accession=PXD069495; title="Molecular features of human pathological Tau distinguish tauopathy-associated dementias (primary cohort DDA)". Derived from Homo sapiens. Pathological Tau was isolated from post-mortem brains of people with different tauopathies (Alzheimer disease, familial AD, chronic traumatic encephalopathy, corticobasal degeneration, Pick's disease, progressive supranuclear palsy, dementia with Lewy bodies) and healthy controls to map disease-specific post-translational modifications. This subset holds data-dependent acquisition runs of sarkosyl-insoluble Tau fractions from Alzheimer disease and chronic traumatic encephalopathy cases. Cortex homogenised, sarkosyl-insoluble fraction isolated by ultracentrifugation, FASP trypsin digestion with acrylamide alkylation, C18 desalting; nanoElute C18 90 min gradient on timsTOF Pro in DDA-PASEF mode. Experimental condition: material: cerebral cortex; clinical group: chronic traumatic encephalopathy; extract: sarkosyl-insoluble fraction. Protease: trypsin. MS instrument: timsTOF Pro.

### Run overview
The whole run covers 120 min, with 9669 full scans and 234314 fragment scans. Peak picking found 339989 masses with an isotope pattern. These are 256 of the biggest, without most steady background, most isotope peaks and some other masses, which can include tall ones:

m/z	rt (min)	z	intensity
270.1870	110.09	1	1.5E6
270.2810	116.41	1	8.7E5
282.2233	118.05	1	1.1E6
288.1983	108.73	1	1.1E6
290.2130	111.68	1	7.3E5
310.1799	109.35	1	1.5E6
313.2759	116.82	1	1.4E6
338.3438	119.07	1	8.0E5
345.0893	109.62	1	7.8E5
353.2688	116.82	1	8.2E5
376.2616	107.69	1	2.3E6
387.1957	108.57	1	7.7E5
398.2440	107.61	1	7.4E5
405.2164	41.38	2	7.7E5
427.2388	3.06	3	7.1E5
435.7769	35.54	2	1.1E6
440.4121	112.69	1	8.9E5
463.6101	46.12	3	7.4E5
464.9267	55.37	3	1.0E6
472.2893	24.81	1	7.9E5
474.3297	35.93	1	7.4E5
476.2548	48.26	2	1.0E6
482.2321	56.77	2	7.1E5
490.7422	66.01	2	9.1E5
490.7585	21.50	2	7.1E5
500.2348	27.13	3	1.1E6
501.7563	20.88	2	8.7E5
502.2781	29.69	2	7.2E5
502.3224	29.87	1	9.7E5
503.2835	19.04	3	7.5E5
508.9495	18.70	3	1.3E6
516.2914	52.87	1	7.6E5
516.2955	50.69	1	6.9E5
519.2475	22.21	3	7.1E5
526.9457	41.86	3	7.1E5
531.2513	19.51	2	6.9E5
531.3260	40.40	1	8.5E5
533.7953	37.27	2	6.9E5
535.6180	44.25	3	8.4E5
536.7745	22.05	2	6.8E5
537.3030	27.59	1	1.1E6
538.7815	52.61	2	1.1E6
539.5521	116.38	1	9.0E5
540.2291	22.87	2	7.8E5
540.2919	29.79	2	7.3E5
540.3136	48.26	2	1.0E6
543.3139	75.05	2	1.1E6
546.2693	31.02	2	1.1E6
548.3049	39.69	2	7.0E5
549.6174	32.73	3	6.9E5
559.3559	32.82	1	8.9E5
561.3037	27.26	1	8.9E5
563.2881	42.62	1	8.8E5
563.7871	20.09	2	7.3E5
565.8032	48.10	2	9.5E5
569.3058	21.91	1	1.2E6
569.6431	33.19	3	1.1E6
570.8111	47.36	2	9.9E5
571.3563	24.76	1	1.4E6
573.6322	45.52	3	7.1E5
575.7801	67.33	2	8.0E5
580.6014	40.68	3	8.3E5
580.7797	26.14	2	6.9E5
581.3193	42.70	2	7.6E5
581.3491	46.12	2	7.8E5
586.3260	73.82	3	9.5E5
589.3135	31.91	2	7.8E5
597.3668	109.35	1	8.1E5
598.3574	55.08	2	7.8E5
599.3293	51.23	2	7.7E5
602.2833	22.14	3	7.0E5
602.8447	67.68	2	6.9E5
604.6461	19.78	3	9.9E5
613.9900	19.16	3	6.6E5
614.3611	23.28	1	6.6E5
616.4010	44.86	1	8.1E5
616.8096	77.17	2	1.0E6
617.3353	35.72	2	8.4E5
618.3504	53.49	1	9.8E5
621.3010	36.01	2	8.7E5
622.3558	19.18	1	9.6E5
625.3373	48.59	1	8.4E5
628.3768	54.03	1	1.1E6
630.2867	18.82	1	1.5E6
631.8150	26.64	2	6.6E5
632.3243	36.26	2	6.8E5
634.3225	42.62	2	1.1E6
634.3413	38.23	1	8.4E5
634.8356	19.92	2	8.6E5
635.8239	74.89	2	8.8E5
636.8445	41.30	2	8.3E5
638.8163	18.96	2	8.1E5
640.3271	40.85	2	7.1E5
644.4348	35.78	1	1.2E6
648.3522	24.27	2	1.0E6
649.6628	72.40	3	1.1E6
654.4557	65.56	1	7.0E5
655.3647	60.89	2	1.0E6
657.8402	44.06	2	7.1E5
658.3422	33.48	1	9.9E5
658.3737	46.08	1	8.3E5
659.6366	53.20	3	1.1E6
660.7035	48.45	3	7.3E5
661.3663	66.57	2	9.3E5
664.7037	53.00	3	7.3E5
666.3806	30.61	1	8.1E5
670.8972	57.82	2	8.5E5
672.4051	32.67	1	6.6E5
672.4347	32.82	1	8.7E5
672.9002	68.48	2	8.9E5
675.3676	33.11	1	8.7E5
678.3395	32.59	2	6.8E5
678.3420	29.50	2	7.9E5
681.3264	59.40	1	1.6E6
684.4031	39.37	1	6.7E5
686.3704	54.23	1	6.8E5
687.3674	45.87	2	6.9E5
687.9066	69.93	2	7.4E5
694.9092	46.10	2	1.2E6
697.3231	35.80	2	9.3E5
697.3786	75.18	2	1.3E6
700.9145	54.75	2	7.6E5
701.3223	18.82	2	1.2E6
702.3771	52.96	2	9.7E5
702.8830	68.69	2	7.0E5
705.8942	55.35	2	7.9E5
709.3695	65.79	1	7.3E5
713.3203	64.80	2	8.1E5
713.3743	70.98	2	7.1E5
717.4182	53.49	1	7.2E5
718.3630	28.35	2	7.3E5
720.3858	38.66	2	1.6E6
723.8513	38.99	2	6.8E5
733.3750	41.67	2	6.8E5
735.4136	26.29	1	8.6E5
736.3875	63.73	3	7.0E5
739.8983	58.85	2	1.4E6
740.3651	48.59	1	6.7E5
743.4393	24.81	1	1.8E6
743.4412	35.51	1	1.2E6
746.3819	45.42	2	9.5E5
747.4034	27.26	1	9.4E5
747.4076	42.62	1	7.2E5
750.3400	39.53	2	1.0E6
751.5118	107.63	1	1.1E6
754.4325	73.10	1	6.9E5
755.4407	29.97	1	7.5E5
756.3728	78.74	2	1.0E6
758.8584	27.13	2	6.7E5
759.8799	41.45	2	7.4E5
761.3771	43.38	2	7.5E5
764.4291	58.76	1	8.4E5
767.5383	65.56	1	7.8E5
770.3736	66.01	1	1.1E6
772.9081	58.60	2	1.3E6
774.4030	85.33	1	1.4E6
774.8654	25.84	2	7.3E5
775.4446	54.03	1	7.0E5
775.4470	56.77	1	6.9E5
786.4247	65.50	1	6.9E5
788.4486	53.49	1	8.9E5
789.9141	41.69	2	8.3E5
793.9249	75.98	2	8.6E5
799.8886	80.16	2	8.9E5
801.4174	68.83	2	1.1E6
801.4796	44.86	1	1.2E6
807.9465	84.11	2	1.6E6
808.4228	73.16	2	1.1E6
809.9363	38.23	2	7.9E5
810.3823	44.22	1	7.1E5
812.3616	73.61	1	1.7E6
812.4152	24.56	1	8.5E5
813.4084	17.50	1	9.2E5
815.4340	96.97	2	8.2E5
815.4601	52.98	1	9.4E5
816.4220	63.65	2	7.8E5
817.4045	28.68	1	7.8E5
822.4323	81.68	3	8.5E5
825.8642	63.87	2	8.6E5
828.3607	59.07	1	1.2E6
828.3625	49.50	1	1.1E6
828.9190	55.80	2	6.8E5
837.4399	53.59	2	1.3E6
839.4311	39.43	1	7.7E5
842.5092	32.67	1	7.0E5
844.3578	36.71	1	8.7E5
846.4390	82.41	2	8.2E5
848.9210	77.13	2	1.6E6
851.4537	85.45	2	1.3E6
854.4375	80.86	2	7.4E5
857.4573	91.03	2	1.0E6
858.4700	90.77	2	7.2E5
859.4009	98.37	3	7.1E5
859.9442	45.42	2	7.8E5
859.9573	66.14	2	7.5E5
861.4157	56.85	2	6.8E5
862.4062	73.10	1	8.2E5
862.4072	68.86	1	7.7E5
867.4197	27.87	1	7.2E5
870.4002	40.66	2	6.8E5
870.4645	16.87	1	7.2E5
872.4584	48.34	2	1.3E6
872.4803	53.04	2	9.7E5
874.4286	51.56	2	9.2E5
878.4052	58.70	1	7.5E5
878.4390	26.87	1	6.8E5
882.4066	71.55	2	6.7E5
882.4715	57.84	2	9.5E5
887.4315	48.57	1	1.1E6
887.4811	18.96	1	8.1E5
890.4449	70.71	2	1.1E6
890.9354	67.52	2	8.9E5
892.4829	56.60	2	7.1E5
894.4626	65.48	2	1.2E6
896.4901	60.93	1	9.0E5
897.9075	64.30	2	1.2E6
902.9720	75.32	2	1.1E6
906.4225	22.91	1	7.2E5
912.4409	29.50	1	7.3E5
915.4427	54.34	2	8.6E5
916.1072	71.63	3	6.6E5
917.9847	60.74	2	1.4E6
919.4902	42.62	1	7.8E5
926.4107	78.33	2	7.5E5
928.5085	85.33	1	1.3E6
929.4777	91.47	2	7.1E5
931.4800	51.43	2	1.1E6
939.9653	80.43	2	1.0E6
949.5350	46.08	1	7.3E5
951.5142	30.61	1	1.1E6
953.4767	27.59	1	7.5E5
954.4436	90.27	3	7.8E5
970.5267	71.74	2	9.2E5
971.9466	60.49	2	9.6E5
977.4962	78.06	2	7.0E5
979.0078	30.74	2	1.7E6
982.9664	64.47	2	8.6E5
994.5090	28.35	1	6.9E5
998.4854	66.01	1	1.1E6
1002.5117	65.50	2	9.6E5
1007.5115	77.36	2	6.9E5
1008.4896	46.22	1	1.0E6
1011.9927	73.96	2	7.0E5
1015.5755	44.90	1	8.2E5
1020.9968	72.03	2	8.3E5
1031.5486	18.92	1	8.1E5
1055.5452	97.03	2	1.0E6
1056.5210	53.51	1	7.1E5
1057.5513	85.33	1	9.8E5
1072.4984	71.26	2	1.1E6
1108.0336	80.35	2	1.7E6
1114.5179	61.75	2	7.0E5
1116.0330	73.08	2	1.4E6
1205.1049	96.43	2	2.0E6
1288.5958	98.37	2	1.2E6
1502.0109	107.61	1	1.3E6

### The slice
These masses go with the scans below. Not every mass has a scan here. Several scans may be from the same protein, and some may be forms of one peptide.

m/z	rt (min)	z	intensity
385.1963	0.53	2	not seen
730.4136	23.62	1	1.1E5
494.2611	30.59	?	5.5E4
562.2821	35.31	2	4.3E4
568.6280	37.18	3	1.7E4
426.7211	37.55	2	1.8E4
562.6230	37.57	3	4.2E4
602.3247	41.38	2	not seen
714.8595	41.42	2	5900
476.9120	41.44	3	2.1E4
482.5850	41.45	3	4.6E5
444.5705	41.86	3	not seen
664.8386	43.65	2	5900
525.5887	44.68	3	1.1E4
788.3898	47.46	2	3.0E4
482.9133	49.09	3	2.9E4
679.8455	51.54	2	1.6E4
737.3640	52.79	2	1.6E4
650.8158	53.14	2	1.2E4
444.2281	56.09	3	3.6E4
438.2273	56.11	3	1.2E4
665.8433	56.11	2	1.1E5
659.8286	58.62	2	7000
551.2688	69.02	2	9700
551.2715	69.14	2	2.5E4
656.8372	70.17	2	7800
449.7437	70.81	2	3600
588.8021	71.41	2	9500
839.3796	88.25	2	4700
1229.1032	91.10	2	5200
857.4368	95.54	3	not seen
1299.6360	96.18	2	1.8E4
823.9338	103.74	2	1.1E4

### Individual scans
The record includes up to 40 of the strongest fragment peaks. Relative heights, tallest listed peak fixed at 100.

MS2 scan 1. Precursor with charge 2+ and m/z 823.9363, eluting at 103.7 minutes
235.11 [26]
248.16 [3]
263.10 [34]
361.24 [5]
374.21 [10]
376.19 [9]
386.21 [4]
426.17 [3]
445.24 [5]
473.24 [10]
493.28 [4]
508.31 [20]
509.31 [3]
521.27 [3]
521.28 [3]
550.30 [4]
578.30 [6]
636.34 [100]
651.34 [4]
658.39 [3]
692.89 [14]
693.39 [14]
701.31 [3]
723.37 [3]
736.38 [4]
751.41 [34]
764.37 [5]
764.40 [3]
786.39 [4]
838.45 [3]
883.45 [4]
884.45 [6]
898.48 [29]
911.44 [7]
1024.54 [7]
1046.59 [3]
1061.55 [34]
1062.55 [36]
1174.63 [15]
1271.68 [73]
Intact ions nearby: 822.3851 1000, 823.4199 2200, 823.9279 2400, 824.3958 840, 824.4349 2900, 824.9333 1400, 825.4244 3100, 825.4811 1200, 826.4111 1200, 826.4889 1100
Interpreted peaks: 248.16: y2; 361.24: y3; 508.31: y4; 751.41: y6; 898.48: y7; 1061.55: y8; 1174.63: y9; 1271.68: y10; 636.34: y10^2+; 692.89: y11^2+; 263.10: b2; 376.19: b3; 473.24: b4; 235.11: a2; 445.24: a4; 374.21: int. PLY; 578.30: int. PLYFG; 764.37: int. PLYFGW; 693.39: y11^2+ 13C; 1062.55: y8 13C
Call: DFLPLYFGWFLTK - 99%

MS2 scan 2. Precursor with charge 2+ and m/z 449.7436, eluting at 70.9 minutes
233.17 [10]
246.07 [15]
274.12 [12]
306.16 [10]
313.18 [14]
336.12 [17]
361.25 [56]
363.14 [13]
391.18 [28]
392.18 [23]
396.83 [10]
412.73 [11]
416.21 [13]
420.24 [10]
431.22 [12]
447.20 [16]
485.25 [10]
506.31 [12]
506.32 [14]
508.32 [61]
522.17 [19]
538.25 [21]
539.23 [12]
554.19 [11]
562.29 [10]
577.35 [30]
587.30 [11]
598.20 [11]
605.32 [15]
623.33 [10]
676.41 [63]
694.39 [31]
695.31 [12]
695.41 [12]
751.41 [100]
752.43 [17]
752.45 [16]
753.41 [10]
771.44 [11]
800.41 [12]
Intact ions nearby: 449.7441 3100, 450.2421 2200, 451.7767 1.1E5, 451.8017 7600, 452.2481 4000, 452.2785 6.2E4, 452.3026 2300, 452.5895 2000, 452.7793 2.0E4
Against scan 1, the neutral mass is about 748.39 Da lighter. The peaks in common include scan 1's y3, y4 and y6.
Interpreted peaks: 361.25: y3; 508.32: y4; 694.39: y5; 751.41: y6; 391.18: b3; 538.25: b4
Call: FGWFLTK - 95%

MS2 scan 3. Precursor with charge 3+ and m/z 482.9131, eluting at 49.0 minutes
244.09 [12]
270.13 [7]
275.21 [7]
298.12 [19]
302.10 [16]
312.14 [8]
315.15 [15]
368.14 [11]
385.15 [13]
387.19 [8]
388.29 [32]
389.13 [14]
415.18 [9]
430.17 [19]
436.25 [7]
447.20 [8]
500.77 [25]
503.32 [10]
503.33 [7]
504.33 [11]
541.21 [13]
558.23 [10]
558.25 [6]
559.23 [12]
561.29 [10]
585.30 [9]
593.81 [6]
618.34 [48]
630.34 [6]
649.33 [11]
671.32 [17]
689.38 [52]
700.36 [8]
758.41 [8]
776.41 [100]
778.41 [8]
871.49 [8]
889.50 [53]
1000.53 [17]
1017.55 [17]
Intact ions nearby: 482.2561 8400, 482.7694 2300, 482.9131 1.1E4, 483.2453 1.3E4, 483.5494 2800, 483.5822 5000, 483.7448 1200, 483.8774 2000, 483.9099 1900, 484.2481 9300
Interpreted peaks: 275.21: y2; 388.29: y3; 503.32: y4; 618.34: y5; 689.38: y6; 776.41: y7; 889.50: y8; 1017.55: y9; 244.09: b2; 430.17: b3; 558.23: b4; 671.32: b5; 758.41: y7-H2O; 871.49: y8-H2O; 436.25: y8-H2O^2+; 1000.53: y9-NH3; 500.77: y9-NH3^2+; 593.81: y10-NH3^2+; 541.21: b4-NH3; 302.10: int. ADD; 315.15: int. QW; 387.19: int. LSAD; 389.13: int. SADD; 415.18: int. ADDL
Call: N[Deamidated]QWQLSADDLKK - 60%; else NQ[Deamidated]WQLSADDLKK - 35%
The doubt is over which residue is modified.

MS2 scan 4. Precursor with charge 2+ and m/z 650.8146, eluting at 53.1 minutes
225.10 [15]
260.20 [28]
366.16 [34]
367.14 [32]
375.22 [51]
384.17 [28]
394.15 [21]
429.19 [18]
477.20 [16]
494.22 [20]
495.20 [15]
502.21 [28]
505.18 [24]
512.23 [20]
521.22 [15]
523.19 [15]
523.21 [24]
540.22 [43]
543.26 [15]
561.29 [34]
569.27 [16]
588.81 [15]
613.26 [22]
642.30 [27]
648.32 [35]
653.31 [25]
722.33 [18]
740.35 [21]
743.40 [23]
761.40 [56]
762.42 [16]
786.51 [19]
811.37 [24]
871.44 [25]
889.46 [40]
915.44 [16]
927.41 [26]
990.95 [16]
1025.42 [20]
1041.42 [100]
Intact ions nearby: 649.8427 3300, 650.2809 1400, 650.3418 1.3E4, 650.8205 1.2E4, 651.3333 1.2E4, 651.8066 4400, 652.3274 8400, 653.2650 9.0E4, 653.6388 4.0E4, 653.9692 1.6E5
Interpreted peaks: 260.20: y2; 375.22: y3; 561.29: y5; 648.32: y6; 761.40: y7; 889.46: y8; 540.22: b4; 653.31: b5; 811.37: b7; 1041.42: b9; 743.40: y7-H2O; 871.44: y8-H2O; 394.15: b3-H2O; 523.19: b4-NH3; 722.33: b6-H2O; 384.17: a3; 512.23: a4; 642.30: prec-NH3^2+
Call: N[Ammonia-loss]QWQLSADDLK - 45%; else NQ[Ammonia-loss]WQLSADDLK - 25%
The doubt is over which residue is modified.

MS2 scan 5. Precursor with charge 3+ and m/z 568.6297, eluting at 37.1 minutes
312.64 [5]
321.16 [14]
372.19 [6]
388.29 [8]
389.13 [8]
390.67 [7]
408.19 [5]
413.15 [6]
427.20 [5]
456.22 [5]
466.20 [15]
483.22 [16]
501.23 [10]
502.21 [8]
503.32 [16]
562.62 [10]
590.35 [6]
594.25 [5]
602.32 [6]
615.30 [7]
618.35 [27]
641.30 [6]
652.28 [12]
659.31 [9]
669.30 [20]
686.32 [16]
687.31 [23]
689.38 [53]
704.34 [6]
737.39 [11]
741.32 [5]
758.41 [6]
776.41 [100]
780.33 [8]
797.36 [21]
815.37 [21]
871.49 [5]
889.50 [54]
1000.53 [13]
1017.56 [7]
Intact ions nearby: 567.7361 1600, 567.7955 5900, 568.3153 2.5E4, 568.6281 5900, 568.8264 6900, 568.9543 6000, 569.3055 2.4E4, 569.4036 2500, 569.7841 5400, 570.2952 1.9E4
Interpreted peaks: 388.29: y3; 503.32: y4; 618.35: y5; 689.38: y6; 776.41: y7; 889.50: y8; 1017.56: y9; 602.32: y10^2+; 372.19: b3; 501.23: b4; 687.31: b5; 815.37: b6; 408.19: b6^2+; 758.41: y7-H2O; 871.49: y8-H2O; 1000.53: y9-NH3; 483.22: b4-H2O; 669.30: b5-H2O; 797.36: b6-H2O; 456.22: b7-NH3^2+; 659.31: a5; 562.62: prec-H2O^3+; 389.13: int. SADD
Call: EKNQ[Deamidated]WQLSADDLKK - 50%; else EKN[Deamidated]QWQLSADDLKK - 50%
The doubt is over which residue is modified.

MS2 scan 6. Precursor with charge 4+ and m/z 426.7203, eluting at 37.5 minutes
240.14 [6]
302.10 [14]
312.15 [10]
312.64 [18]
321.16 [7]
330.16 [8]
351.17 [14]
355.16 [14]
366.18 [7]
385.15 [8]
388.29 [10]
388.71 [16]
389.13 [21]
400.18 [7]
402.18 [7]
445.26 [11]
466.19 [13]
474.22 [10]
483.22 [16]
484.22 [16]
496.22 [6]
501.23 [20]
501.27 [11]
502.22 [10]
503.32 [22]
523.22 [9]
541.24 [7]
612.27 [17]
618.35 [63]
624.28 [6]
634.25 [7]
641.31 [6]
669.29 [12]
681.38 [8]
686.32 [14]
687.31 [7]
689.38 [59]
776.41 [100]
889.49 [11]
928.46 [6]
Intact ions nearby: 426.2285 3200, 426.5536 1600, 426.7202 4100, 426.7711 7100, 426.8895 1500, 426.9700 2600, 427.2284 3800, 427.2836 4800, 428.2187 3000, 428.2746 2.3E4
Interpreted peaks: 388.29: y3; 503.32: y4; 618.35: y5; 689.38: y6; 776.41: y7; 388.71: y7^2+; 889.49: y8; 445.26: y8^2+; 501.23: b4; 687.31: b5; 928.46: b7; 240.14: b2-H2O; 355.16: b3-H2O; 483.22: b4-H2O; 669.29: b5-H2O; 302.10: int. ADD; 389.13: int. SADD
Call: EKN[Deamidated]QWQLSADDLKK - 90%; else EKNQ[Deamidated]WQLSADDLKK - 10%
The doubt is over which residue is modified.

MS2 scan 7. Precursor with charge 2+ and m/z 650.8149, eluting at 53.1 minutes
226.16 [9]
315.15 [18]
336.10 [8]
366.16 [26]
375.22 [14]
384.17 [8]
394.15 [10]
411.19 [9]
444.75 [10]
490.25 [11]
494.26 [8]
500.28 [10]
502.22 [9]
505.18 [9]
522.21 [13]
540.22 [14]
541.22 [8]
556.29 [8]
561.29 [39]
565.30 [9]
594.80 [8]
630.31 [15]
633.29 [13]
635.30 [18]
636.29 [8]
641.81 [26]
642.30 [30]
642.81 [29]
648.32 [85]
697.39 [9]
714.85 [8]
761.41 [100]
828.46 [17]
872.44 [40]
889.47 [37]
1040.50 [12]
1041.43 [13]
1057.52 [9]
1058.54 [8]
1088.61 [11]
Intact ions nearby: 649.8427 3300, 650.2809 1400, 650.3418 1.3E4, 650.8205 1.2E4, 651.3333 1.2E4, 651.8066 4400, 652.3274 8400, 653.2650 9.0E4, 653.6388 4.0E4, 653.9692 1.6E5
Interpreted peaks: 375.22: y3; 490.25: y4; 561.29: y5; 648.32: y6; 761.41: y7; 889.47: y8; 540.22: b4; 1041.43: b9; 630.31: y6-H2O; 872.44: y8-NH3; 394.15: b3-H2O; 522.21: b4-H2O; 635.30: b5-H2O; 384.17: a3; 641.81: prec-H2O^2+; 642.30: prec-NH3^2+; 315.15: int. QW; 556.29: int. QWQL
Call: N[Ammonia-loss]QWQLSADDLK - 45%; else NQ[Ammonia-loss]WQLSADDLK - 25%
The doubt is over which residue is modified.

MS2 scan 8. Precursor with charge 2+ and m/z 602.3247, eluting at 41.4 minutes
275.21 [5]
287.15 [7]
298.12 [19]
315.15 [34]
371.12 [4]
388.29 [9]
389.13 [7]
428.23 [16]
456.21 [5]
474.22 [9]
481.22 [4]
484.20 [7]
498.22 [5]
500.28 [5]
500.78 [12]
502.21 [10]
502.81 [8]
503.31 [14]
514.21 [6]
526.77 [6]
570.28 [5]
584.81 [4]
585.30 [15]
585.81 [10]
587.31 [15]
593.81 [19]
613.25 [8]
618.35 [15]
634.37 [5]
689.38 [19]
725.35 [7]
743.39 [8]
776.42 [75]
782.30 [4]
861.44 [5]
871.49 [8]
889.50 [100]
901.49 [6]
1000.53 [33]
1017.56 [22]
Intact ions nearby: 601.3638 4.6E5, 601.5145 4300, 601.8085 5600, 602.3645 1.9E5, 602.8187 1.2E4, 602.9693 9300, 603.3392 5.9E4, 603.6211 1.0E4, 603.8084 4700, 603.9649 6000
Relative to scan 6, the neutral mass is about 500.22 Da lighter. Shared peaks include that scan's y3, y4, y5, y6, y7 and y8. Moved by the same mass: that scan's b7 to 428.23 (b3 here).
Interpreted peaks: 275.21: y2; 388.29: y3; 503.31: y4; 618.35: y5; 689.38: y6; 776.42: y7; 889.50: y8; 1017.56: y9; 315.15: b2; 428.23: b3; 871.49: y8-H2O; 1000.53: y9-NH3; 500.28: y9-H2O^2+; 500.78: y9-NH3^2+; 298.12: b2-NH3; 287.15: a2; 593.81: prec-NH3^2+; 389.13: int. SADD
Call: WQLSADDLKK - 99%

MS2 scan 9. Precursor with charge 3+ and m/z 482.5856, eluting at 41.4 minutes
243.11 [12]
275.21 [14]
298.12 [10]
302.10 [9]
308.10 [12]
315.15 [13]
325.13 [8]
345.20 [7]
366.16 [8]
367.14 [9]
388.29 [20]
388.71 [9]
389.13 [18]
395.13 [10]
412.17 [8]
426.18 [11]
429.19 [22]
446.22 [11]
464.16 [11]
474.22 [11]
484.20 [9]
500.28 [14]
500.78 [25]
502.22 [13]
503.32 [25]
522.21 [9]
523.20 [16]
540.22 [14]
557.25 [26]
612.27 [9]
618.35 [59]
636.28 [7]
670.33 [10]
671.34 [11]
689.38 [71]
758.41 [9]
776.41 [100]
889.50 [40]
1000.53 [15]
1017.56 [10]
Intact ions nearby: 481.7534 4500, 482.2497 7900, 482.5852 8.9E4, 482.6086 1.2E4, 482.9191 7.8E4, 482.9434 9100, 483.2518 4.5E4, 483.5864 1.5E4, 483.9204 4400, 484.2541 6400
Relative to scan 8, the neutral mass is about 242.10 Da heavier. Shared peaks include scan 8's y2, y3, y4, y5, y6, y7, y8 and y9. Moved by the same mass: that scan's b2 to 557.25 (b4 here), b3 to 670.33 (b5 here).
Interpreted peaks: 275.21: y2; 388.29: y3; 503.32: y4; 618.35: y5; 689.38: y6; 345.20: y6^2+; 776.41: y7; 388.71: y7^2+; 889.50: y8; 1017.56: y9; 243.11: b2; 429.19: b3; 557.25: b4; 670.33: b5; 758.41: y7-H2O; 1000.53: y9-NH3; 500.28: y9-H2O^2+; 500.78: y9-NH3^2+; 412.17: b3-NH3; 540.22: b4-NH3; 302.10: int. ADD; 315.15: int. QW; 389.13: int. SADD
Call: NQWQLSADDLKK - 99%

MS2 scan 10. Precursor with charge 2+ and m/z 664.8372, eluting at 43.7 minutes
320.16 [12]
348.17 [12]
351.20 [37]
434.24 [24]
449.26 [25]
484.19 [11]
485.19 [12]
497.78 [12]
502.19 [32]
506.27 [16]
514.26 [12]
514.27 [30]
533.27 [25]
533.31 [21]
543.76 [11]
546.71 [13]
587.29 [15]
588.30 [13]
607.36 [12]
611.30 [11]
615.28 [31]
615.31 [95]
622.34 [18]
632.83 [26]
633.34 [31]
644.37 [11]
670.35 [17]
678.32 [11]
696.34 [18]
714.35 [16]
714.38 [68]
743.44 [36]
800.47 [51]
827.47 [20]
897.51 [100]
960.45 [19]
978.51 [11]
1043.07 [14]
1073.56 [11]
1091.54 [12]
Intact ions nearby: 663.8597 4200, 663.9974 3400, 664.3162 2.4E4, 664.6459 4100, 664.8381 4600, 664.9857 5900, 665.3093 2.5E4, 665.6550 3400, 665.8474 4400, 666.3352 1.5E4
Interpreted peaks: 351.20: y3; 514.27: y4; 615.31: y5; 714.38: y6; 827.47: y7; 502.19: b4; 615.28: b5; 714.35: b6; 484.19: b4-H2O; 696.34: b6-H2O; 960.45: b8-H2O; 587.29: a5; 632.83: prec-CH4SO^2+; 633.34: prec-CH4SO^2+ 13C
Call: [Glu->pyro-Glu]-EKM[Oxidation]DLVTYFGK - 50%

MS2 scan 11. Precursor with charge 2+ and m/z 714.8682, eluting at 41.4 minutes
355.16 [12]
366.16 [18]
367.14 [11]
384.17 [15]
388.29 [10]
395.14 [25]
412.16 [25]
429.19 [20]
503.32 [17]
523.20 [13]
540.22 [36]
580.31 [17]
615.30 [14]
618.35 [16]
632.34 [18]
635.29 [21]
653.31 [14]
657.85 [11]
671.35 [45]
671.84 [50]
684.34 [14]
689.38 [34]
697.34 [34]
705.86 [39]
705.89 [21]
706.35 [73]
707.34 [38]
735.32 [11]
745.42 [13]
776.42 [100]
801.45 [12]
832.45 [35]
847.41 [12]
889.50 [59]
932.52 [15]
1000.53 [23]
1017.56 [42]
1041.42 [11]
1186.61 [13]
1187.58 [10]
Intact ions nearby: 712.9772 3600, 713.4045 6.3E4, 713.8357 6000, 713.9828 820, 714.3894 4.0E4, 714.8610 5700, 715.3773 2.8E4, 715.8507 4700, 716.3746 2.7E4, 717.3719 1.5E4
Interpreted peaks: 388.29: y3; 503.32: y4; 618.35: y5; 689.38: y6; 776.42: y7; 889.50: y8; 1017.56: y9; 412.16: b3; 540.22: b4; 653.31: b5; 1041.42: b9; 1000.53: y9-NH3; 1186.61: y10-NH3; 395.14: b3-NH3; 523.20: b4-NH3; 635.29: b5-H2O; 384.17: a3; 705.86: prec-H2O^2+; 706.35: prec-NH3^2+
Call: N[Ammonia-loss]QWQLSADDLKK - 40%; else NQ[Ammonia-loss]WQLSADDLKK - 25%
The doubt is over which residue is modified.

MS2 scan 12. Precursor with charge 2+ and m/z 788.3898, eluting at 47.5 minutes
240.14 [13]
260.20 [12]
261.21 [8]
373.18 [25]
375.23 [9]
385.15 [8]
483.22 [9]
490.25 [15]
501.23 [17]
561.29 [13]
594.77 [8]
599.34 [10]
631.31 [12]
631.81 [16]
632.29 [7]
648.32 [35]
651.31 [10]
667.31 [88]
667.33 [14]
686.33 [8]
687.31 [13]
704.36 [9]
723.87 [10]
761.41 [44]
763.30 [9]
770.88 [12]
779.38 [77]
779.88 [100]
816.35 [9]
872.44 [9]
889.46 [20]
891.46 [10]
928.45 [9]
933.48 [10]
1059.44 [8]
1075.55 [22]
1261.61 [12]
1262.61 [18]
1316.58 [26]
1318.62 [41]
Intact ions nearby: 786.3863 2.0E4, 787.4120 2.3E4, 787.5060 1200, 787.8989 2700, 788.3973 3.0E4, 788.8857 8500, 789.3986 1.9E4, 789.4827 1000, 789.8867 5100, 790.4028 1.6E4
Relative to scan 6, the neutral mass is about 128.09 Da lighter. Recurring here: that scan's b4, b5 and b7. Shifted by that mass: that scan's y4 to 375.23 (y3 here), y5 to 490.25 (y4 here), y6 to 561.29 (y5 here), y7 to 648.32 (y6 here), y8 to 761.41 (y7 here).
Interpreted peaks: 260.20: y2; 375.23: y3; 490.25: y4; 561.29: y5; 648.32: y6; 761.41: y7; 889.46: y8; 1075.55: y9; 1318.62: y11; 723.87: y12^2+; 373.18: b3; 501.23: b4; 687.31: b5; 928.45: b7; 1316.58: b11; 872.44: y8-NH3; 651.31: y11-NH3^2+; 240.14: b2-H2O; 483.22: b4-H2O; 779.38: prec-H2O^2+; 779.88: prec-NH3^2+
Call: EKN[Deamidated]QWQLSADDLK - 98%

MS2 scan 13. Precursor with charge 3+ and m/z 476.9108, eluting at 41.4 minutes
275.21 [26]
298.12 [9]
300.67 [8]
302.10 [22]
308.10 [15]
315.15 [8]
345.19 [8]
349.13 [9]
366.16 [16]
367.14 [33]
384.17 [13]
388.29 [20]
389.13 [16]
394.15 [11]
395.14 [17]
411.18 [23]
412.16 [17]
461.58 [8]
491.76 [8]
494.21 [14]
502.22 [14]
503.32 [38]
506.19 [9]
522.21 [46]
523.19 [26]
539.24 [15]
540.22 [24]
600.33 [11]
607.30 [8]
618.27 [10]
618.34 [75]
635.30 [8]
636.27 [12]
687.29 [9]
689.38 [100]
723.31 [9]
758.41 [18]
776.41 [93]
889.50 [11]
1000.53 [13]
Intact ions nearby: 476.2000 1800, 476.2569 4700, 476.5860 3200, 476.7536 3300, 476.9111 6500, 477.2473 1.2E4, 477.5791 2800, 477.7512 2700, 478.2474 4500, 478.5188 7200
Interpreted peaks: 275.21: y2; 388.29: y3; 503.32: y4; 618.34: y5; 689.38: y6; 345.19: y6^2+; 776.41: y7; 889.50: y8; 412.16: b3; 540.22: b4; 600.33: y5-H2O; 300.67: y5-H2O^2+; 758.41: y7-H2O; 1000.53: y9-NH3; 394.15: b3-H2O; 395.14: b3-NH3; 522.21: b4-H2O; 523.19: b4-NH3; 635.30: b5-H2O; 636.27: b5-NH3; 723.31: b6-NH3; 384.17: a3; 315.15: int. QW; 389.13: int. SADD
Call: N[Ammonia-loss]QWQLSADDLKK - 45%; else NQ[Ammonia-loss]WQLSADDLKK - 25%
The doubt is over which residue is modified.

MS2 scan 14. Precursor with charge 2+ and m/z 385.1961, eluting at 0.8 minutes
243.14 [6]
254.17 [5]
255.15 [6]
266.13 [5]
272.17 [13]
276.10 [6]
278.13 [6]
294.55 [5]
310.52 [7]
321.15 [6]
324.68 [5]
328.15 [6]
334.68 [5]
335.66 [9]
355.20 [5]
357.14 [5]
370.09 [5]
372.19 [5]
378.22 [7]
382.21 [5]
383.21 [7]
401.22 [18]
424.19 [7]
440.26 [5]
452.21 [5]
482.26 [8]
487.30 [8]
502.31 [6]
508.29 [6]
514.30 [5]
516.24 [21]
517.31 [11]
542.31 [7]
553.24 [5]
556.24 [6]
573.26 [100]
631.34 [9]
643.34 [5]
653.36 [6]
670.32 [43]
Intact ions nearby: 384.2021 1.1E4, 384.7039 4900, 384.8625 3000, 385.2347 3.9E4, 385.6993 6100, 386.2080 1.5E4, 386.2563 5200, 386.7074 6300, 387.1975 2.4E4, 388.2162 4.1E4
Interpreted peaks: 272.17: y2; 401.22: y3; 516.24: y4; 573.26: y5; 670.32: y6; 335.66: y6^2+; 255.15: y2-NH3; 383.21: y3-H2O; 556.24: y5-NH3; 278.13: y5-H2O^2+
Call: VPGDEPR - 99%

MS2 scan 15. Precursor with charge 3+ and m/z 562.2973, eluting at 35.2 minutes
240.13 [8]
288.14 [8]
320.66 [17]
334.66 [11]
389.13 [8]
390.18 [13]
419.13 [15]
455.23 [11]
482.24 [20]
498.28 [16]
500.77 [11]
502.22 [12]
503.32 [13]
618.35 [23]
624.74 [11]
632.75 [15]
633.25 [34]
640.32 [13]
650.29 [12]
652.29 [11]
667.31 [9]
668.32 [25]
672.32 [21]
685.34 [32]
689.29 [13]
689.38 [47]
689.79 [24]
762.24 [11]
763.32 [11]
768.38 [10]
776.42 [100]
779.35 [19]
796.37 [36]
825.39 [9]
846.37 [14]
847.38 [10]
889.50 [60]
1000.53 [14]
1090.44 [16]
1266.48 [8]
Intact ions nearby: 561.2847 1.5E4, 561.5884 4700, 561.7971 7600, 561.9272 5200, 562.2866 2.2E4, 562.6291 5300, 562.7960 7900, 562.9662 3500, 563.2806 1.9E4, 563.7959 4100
Compared with scan 6, this peptide measures about 18.98 Da lighter. The peaks in common include scan 6's y4, y5, y6, y7 and y8. Shifted by that mass: that scan's b5 to 668.32.
Interpreted peaks: 503.32: y4; 618.35: y5; 689.38: y6; 776.42: y7; 889.50: y8; 240.13: b2; 482.24: b4; 668.32: b5; 334.66: b5^2+; 796.37: b6; 455.23: b7^2+; 1000.53: y9-NH3; 500.77: y9-NH3^2+; 779.35: b6-NH3; 390.18: b6-NH3^2+; 640.32: a5; 768.38: a6; 389.13: int. SADD
Call: [Glu->pyro-Glu]-EKNQWQLSADDLKK - 60%

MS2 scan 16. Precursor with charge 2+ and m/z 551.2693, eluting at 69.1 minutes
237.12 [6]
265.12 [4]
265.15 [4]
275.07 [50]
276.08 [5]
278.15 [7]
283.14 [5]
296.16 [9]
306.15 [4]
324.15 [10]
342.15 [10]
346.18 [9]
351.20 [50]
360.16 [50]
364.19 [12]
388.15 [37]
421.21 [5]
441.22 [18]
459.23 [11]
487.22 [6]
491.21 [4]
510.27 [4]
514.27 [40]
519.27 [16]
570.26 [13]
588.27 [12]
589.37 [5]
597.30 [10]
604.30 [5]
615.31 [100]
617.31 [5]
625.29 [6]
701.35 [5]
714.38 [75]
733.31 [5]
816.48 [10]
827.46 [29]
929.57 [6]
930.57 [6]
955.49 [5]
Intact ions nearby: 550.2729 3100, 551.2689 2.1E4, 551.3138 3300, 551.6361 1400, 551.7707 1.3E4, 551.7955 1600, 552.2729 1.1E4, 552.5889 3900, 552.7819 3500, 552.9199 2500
Interpreted peaks: 351.20: y3; 514.27: y4; 615.31: y5; 714.38: y6; 827.46: y7; 275.07: b2; 388.15: b3; 487.22: b4; 588.27: b5; 597.30: y5-H2O; 570.26: b5-H2O; 360.16: a3; 459.23: a4; 237.12: int. TY-CO; 265.12: int. TY
Call: [Formyl]-MDLVTYFGK - 90%

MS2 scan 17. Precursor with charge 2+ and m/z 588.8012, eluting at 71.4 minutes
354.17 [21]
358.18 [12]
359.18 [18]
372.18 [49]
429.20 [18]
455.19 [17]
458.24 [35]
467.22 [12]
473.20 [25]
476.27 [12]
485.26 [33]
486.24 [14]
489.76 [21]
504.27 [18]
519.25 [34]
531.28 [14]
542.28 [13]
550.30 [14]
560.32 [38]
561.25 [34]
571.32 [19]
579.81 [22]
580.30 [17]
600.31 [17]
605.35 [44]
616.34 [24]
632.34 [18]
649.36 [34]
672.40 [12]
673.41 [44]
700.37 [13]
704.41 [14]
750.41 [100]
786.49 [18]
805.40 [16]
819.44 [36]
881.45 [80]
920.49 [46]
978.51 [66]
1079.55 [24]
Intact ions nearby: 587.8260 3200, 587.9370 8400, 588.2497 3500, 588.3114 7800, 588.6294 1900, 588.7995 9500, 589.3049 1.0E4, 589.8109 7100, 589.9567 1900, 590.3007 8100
Interpreted peaks: 561.25: y5; 920.49: y8; 616.34: b6; 486.24: b5-NH3
Call: AGQVFLEELGN - 30%

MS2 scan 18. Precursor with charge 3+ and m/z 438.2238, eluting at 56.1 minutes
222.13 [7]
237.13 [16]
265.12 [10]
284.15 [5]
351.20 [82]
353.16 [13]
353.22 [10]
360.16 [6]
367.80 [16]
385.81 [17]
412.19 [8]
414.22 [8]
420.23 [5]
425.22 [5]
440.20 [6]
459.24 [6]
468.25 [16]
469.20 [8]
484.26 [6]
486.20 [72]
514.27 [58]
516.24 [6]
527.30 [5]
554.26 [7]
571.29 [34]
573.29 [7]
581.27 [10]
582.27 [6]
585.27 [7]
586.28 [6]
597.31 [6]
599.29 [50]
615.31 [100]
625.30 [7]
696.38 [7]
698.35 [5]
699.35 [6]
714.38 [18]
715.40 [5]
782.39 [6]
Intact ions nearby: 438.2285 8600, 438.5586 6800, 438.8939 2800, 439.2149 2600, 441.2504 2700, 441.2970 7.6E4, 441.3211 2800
Compared with scan 16, this peptide measures about 211.13 Da heavier. The peaks in common include scan 16's y3, y4, y5 and y6. Shifted by that mass: scan 16's b2 to 486.20 (b4 here), b3 to 599.29 (b5 here), b4 to 698.35 (b6 here).
Interpreted peaks: 351.20: y3; 514.27: y4; 615.31: y5; 714.38: y6; 486.20: b4; 599.29: b5; 698.35: b6; 597.31: y5-H2O; 696.38: y6-H2O; 222.13: b2-H2O; 353.16: b3-H2O; 581.27: b5-H2O; 571.29: a5; 360.16: int. MDL
Call: [Glu->pyro-Glu]-EKMDLVTYFGK - 65%

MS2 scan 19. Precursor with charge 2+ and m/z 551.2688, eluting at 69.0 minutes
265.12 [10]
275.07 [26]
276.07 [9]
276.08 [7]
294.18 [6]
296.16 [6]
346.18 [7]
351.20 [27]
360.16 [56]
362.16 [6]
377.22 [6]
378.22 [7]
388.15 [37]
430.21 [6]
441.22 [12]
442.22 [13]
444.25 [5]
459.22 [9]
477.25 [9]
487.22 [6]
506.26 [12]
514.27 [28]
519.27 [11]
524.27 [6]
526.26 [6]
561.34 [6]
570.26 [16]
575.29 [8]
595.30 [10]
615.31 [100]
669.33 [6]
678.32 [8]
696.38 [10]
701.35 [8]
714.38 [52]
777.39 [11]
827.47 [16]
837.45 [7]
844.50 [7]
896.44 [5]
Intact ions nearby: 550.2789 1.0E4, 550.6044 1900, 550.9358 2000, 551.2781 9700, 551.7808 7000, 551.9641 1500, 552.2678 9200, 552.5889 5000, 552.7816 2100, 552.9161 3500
The same precursor as scan 16 and at about the same time. The peaks in common include scan 16's b2, b3, b4, y3, y4, y5, y6 and y7.
Interpreted peaks: 351.20: y3; 514.27: y4; 615.31: y5; 714.38: y6; 827.47: y7; 275.07: b2; 388.15: b3; 487.22: b4; 696.38: y6-H2O; 570.26: b5-H2O; 360.16: a3; 265.12: int. TY
Call: [Formyl]-MDLVTYFGK - 85%

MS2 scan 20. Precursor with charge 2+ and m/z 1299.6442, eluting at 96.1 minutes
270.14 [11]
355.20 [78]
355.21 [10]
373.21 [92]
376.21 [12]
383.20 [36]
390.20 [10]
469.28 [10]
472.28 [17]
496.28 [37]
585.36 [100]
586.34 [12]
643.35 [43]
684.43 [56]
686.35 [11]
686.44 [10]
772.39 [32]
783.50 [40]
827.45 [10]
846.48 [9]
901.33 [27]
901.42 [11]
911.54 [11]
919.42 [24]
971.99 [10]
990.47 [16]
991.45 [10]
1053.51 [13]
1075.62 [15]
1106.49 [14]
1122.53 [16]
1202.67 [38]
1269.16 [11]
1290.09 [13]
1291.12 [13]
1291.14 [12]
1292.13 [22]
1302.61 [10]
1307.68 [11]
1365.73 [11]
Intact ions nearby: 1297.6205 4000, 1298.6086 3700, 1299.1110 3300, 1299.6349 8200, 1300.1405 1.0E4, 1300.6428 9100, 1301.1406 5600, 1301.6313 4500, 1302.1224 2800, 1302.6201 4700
Interpreted peaks: 373.21: y3; 472.28: y4; 585.36: y5; 684.43: y6; 783.50: y7; 911.54: y8; 1202.67: y10; 1365.73: y11; 919.42: b7; 990.47: b8; 355.20: y3-H2O; 901.42: b7-H2O; 1291.12: prec-NH3^2+; 390.20: int. LFE
Call: [Formyl]-LEQLFEMADQYQYQVVLVEPK - 70%

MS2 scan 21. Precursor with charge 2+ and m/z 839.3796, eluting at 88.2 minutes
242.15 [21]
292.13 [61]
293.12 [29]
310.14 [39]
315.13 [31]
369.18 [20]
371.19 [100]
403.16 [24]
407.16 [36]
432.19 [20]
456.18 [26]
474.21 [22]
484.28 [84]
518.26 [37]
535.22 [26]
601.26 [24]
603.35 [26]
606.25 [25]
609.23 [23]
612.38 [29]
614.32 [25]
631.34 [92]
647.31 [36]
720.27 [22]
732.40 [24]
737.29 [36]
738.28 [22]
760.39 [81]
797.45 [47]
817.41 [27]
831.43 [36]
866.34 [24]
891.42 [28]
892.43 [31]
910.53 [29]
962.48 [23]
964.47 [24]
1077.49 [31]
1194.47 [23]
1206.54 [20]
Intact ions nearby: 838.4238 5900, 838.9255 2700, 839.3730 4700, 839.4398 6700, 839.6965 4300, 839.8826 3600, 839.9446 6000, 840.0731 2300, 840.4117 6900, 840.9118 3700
Interpreted peaks: 310.14: y2; 601.26: y4; 1194.47: y9; 371.19: b3; 484.28: b4; 631.34: b5; 760.39: b6; 891.42: b7; 962.48: b8; 1077.49: b9; 292.13: y2-H2O; 293.12: y2-NH3; 456.18: y3-NH3; 614.32: b5-NH3; 603.35: a5; 732.40: a6; 242.15: int. QL; 315.13: int. ADQ; 518.26: int. EQLF; 535.22: int. DQYQ; 892.43: b7 13C
Call: LEQLFEMADQYQY - 99%

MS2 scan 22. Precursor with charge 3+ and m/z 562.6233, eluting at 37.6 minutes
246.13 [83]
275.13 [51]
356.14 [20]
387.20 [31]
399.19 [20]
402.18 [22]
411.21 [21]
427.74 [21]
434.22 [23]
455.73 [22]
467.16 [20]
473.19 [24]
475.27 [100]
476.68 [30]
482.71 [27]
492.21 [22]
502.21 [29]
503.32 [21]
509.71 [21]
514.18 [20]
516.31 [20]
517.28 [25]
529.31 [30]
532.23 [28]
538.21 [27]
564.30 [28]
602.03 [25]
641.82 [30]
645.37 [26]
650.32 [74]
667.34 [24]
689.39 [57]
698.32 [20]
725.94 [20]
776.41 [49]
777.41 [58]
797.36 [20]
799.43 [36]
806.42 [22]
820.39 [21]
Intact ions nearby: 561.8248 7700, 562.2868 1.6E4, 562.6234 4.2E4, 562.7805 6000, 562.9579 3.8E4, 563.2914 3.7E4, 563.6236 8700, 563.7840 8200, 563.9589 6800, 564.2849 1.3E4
Interpreted peaks: 503.32: y4; 689.39: y6; 776.41: y7; 797.36: b6; 399.19: b6^2+; 455.73: b7^2+
Call: EKN[Ammonia-loss]QWQLSADDLKK - 20%; else EKNQWQ[Ammonia-loss]LSADDLKK - 10%; else EKNQ[Ammonia-loss]WQLSADDLKK - 10%
The doubt is over which residue is modified.

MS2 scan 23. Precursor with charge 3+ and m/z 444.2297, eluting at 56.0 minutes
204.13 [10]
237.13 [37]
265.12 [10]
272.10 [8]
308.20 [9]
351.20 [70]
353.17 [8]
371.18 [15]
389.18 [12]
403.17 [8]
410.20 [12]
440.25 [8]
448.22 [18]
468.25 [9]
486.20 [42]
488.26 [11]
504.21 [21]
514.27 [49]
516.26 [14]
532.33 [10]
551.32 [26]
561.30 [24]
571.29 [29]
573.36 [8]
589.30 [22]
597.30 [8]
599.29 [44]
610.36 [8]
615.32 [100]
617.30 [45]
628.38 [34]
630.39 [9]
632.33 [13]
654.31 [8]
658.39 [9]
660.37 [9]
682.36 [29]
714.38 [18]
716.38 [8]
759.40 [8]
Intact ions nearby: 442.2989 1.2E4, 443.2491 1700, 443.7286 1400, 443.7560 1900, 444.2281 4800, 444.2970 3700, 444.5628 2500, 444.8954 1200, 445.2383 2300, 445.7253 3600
Compared with scan 16, the neutral mass is about 229.14 Da heavier. The peaks in common include scan 16's y3, y4, y5 and y6. Moved by the same mass: that scan's b2 to 504.21 (b4 here), b3 to 617.30 (b5 here).
Interpreted peaks: 204.13: y2; 351.20: y3; 514.27: y4; 615.32: y5; 714.38: y6; 389.18: b3; 504.21: b4; 617.30: b5; 597.30: y5-H2O; 371.18: b3-H2O; 486.20: b4-H2O; 599.29: b5-H2O; 589.30: a5; 237.13: int. TY-CO; 265.12: int. TY; 488.26: int. KMDL
Call: EKMDLVTYFGK - 99%

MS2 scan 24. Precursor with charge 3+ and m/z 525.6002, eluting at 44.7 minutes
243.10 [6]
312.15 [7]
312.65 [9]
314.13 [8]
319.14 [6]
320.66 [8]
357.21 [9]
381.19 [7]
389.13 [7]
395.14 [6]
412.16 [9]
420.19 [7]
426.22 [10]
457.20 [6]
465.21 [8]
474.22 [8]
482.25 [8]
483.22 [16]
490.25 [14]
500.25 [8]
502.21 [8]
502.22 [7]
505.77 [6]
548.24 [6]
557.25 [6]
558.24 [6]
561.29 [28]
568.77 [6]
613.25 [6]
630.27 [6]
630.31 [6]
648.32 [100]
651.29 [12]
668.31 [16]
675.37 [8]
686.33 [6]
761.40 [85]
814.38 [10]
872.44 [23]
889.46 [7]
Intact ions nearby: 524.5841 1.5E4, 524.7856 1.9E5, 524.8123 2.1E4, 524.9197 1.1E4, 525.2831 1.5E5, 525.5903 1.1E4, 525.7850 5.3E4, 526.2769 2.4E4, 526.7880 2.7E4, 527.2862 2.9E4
Against scan 12, this peptide measures about 0.99 Da lighter. The peaks in common include scan 12's y4, y5, y6, y7 and y8. Shifted by that mass: scan 12's b4 to 500.25, b5 to 686.33.
Interpreted peaks: 490.25: y4; 561.29: y5; 648.32: y6; 761.40: y7; 889.46: y8; 500.25: b4; 686.33: b5; 814.38: b6; 357.21: y3-H2O; 630.31: y6-H2O; 872.44: y8-NH3; 483.22: b4-NH3; 668.31: b5-H2O; 389.13: int. SADD
Call: EKNQWQLSADDLK - 99%

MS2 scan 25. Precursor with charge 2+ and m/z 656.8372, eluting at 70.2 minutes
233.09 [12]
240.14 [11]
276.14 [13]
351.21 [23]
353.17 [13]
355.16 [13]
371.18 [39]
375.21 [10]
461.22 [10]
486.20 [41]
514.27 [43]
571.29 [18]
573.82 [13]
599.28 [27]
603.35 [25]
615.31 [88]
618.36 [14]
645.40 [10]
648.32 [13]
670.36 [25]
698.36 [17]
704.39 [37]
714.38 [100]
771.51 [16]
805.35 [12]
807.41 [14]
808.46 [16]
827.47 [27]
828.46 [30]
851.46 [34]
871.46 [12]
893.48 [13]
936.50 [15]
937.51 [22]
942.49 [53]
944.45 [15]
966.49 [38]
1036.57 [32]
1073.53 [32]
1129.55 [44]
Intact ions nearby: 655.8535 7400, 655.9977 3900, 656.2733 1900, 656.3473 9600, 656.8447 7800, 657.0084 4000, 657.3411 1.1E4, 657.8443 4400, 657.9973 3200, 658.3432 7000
Against scan 23, this peptide measures about 18.01 Da lighter. Recurring here: scan 23's y3, y4, y5 and y6. Shifted by that mass: scan 23's b3 to 371.18, b4 to 486.20, b5 to 599.28.
Interpreted peaks: 351.21: y3; 514.27: y4; 615.31: y5; 714.38: y6; 827.47: y7; 942.49: y8; 1073.53: y9; 240.14: b2; 371.18: b3; 486.20: b4; 599.28: b5; 698.36: b6; 944.45: b8-H2O; 571.29: a5; 670.36: a6; 648.32: prec-NH3^2+
Call: [Glu->pyro-Glu]-EKMDLVTYFGK - 70%

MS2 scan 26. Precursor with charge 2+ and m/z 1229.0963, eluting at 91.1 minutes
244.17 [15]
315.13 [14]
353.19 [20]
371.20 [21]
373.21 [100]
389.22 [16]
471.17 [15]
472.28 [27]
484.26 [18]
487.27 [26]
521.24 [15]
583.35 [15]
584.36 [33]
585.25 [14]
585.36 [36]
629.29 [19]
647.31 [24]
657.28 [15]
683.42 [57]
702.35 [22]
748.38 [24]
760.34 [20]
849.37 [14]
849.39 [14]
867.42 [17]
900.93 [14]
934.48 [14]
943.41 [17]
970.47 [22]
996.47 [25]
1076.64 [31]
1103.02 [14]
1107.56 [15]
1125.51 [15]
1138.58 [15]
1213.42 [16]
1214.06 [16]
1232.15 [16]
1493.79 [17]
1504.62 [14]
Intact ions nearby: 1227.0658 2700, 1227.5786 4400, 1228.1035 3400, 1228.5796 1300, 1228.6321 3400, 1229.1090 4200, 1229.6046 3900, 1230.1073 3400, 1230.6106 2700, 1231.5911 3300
Interpreted peaks: 244.17: y2; 373.21: y3; 472.28: y4; 585.36: y5; 1493.79: y12; 970.47: y16^2+; 647.31: b5; 849.39: b7; 629.29: b5-H2O; 760.34: b6-H2O
Call: EQLFEMADQYQYQVVLVEPK - 85%

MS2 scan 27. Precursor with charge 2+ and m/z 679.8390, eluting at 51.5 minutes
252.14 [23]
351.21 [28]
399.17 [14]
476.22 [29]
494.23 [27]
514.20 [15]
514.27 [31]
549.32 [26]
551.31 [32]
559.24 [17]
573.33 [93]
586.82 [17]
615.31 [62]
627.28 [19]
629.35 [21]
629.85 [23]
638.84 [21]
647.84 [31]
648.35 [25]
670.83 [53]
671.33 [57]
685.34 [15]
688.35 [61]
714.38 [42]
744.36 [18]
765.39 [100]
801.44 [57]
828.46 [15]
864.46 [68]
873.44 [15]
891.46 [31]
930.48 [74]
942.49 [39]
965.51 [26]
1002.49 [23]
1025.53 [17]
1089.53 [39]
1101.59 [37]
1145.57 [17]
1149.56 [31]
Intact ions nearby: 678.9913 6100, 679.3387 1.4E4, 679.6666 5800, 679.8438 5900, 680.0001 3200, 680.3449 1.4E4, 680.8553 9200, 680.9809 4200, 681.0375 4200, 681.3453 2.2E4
Interpreted peaks: 351.21: y3; 514.27: y4; 615.31: y5; 714.38: y6; 942.49: y8; 744.36: b6; 399.17: b3-H2O; 514.20: b4-H2O; 627.28: b5-H2O; 670.83: prec-H2O^2+; 671.33: prec-H2O^2+ 13C
Call: EK[Formyl]MDLVTYFGK - 40%; else [Formyl]-EKMDLVTYFGK - 5%
The doubt is over which residue is modified.

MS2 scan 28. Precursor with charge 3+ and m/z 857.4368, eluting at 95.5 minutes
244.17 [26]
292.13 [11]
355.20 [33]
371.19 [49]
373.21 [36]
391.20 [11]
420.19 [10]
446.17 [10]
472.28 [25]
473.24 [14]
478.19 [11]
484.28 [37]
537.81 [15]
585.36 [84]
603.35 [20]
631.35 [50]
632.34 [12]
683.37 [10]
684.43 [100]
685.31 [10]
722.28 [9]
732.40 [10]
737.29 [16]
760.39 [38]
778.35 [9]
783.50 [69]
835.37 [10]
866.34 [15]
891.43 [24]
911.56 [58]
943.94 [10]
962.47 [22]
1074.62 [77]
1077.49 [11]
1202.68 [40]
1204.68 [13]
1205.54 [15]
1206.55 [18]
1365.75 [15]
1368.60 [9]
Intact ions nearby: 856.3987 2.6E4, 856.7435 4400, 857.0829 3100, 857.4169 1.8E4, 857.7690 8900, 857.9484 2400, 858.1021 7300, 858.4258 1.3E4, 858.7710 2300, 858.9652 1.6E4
Against scan 26, the neutral mass is about 113.11 Da heavier. The peaks in common include that scan's y2, y3, y4 and y5.
Interpreted peaks: 244.17: y2; 373.21: y3; 472.28: y4; 585.36: y5; 684.43: y6; 783.50: y7; 911.56: y8; 1074.62: y9; 537.81: y9^2+; 1202.68: y10; 1365.75: y11; 683.37: y11^2+; 371.19: b3; 484.28: b4; 631.35: b5; 760.39: b6; 891.43: b7; 962.47: b8; 1077.49: b9; 1205.54: b10; 1368.60: b11; 355.20: y3-H2O; 603.35: a5; 292.13: int. QY; 391.20: int. YQV; 420.19: int. QYQ; 446.17: int. MADQ; 478.19: int. ADQY; 1206.55: b10 13C
Call: LEQLFEMADQYQYQVVLVEPK - 99%

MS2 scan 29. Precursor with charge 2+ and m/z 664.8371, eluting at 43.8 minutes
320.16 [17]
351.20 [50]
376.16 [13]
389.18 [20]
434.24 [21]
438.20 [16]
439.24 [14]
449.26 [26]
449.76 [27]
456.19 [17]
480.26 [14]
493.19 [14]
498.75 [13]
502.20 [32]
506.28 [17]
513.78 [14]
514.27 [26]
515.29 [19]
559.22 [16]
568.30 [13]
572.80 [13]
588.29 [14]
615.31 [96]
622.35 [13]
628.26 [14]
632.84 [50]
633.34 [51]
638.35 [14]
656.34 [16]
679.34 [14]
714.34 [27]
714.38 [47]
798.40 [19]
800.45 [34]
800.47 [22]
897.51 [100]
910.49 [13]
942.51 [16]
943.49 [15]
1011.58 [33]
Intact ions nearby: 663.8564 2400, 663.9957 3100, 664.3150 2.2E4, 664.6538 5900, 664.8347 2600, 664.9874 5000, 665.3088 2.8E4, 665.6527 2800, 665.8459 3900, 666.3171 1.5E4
Interpreted peaks: 351.20: y3; 514.27: y4; 615.31: y5; 714.38: y6; 502.20: b4; 714.34: b6; 632.84: prec-CH4SO^2+; 633.34: prec-CH4SO^2+ 13C
Call: [Glu->pyro-Glu]-EKM[Oxidation]DLVTYFGK - 30%

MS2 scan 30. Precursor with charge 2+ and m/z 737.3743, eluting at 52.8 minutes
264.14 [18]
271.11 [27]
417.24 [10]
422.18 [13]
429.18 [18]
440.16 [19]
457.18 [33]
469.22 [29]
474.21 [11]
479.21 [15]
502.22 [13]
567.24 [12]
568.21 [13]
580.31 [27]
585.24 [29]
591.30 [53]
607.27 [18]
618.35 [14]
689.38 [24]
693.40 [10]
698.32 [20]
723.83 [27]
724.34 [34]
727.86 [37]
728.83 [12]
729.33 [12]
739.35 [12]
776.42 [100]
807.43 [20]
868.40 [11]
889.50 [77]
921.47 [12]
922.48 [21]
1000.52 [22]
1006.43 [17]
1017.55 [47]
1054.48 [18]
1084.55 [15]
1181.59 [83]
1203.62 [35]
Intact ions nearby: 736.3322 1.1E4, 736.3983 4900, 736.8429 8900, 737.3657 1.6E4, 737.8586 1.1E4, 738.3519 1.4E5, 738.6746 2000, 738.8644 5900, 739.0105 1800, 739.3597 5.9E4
Against scan 9, the neutral mass is about 28.00 Da heavier. Shared peaks include scan 9's y5, y6, y7, y8 and y9. Shifted by that mass: that scan's b2 to 271.11, b3 to 457.18, b4 to 585.24, b5 to 698.32.
Interpreted peaks: 618.35: y5; 689.38: y6; 776.42: y7; 889.50: y8; 1017.55: y9; 1203.62: y10; 271.11: b2; 457.18: b3; 585.24: b4; 698.32: b5; 1000.52: y9-NH3; 440.16: b3-NH3; 567.24: b4-H2O; 568.21: b4-NH3; 429.18: a3
Call: [Formyl]-NQWQLSADDLKK - 65%

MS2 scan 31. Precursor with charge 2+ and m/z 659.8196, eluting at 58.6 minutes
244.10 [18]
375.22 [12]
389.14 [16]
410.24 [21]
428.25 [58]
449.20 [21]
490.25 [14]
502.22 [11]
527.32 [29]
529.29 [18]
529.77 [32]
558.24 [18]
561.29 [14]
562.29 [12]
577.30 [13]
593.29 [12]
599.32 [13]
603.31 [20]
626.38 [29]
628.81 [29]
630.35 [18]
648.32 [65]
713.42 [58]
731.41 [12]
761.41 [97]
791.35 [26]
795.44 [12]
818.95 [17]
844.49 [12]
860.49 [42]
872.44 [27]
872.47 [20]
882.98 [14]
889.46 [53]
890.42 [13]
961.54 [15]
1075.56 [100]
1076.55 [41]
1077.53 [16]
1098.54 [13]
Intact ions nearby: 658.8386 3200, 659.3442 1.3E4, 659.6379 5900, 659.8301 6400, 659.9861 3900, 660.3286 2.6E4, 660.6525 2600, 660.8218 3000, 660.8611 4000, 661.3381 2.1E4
Relative to scan 12, this peptide measures about 257.14 Da lighter. The peaks in common include that scan's y3, y4, y5, y6, y7, y8 and y9. Moved by the same mass: scan 12's b4 to 244.10 (b2 here).
Interpreted peaks: 375.22: y3; 490.25: y4; 561.29: y5; 648.32: y6; 761.41: y7; 889.46: y8; 1075.56: y9; 244.10: b2; 558.24: b4; 872.44: y8-NH3; 593.29: y10-H2O^2+
Call: N[Deamidated]QWQLSADDLK - 70%; else NQ[Deamidated]WQLSADDLK - 30%
The doubt is over which residue is modified.

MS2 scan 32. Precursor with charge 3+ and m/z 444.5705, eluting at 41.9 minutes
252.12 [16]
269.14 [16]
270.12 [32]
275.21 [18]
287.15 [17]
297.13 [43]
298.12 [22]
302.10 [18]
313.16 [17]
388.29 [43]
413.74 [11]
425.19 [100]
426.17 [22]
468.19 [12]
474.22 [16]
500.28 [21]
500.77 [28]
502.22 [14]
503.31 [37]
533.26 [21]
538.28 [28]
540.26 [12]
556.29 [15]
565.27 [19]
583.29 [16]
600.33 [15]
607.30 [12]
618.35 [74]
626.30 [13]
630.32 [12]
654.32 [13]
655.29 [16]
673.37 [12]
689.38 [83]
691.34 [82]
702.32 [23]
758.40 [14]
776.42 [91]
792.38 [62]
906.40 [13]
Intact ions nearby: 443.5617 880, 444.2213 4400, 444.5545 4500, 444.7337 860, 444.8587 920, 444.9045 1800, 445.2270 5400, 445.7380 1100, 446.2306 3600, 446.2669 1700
Relative to scan 9, the neutral mass is about 114.05 Da lighter. Shared peaks include that scan's y2, y3, y4, y5, y6 and y7. Shifted by that mass: scan 9's b5 to 556.29 (b4 here).
Interpreted peaks: 275.21: y2; 388.29: y3; 503.31: y4; 618.35: y5; 689.38: y6; 776.42: y7; 556.29: b4; 600.33: y5-H2O; 758.40: y7-H2O; 500.28: y9-H2O^2+; 500.77: y9-NH3^2+; 297.13: b2-H2O; 298.12: b2-NH3; 425.19: b3-H2O; 426.17: b3-NH3; 538.28: b4-H2O; 626.30: b5-NH3; 287.15: a2; 302.10: int. ADD
Call: QWQLSADDLKK - 99%

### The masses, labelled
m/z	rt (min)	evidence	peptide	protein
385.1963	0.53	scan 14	VPGDEPR	CNP
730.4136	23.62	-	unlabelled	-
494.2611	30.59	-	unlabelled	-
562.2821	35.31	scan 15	[Glu->pyro-Glu]-EKNQWQLSADDLKK (uncertain)	CNP, if the peptide is right
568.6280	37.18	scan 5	EKNQ[Deamidated]WQLSADDLKK (site uncertain)	CNP
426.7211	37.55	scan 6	EKN[Deamidated]QWQLSADDLKK (site uncertain)	CNP
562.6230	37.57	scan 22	EKN[Ammonia-loss]QWQLSADDLKK (only a guess)	CNP, if the peptide is right
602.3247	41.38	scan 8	WQLSADDLKK	CNP
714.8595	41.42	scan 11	N[Ammonia-loss]QWQLSADDLKK (only a guess)	CNP, if the peptide is right
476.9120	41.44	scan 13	N[Ammonia-loss]QWQLSADDLKK (only a guess)	CNP, if the peptide is right
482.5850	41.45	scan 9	NQWQLSADDLKK	CNP
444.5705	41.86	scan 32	QWQLSADDLKK	CNP
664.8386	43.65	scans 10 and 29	[Glu->pyro-Glu]-EKM[Oxidation]DLVTYFGK (uncertain)	CNP, if the peptide is right
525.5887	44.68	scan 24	EKNQWQLSADDLK	CNP
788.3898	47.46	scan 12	EKN[Deamidated]QWQLSADDLK	CNP
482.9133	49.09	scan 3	N[Deamidated]QWQLSADDLKK (site uncertain)	CNP
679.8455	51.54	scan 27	EK[Formyl]MDLVTYFGK (only a guess)	CNP, if the peptide is right
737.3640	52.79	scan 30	[Formyl]-NQWQLSADDLKK (uncertain)	CNP, if the peptide is right
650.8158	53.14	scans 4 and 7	N[Ammonia-loss]QWQLSADDLK (only a guess)	CNP, if the peptide is right
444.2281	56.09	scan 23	EKMDLVTYFGK	CNP
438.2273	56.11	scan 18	[Glu->pyro-Glu]-EKMDLVTYFGK (uncertain)	CNP, if the peptide is right
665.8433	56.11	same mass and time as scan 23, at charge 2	EKMDLVTYFGK	CNP
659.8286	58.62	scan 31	N[Deamidated]QWQLSADDLK (site uncertain)	CNP
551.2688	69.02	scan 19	[Formyl]-MDLVTYFGK	CNP
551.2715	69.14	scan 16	[Formyl]-MDLVTYFGK	CNP
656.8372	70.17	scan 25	[Glu->pyro-Glu]-EKMDLVTYFGK (uncertain)	CNP, if the peptide is right
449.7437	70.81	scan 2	FGWFLTK	CNP
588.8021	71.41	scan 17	AGQVFLEELGN (only a guess)	CNP, if the peptide is right
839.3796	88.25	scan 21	LEQLFEMADQYQY	CNP
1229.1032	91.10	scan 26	EQLFEMADQYQYQVVLVEPK	CNP
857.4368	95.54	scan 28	LEQLFEMADQYQYQVVLVEPK	CNP
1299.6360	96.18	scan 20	[Formyl]-LEQLFEMADQYQYQVVLVEPK (uncertain)	CNP, if the peptide is right
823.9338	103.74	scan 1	DFLPLYFGWFLTK	CNP

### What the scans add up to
- Scans 1, 2, 3, 5, 6, 8, 9, 12, 14, 16, 19, 21, 23, 24, 26, 28, 31 and 32: 14 peptides of 2',3'-cyclic-nucleotide 3'-phosphodiesterase (CNP, P09543). These scans cover residues 131-151, 163-176, 184-196 and 227-244 of its 421 residues. Scans 4, 7, 10, 11, 13, 15, 17, 18, 20, 22, 25, 27, 29 and 30 may belong here too.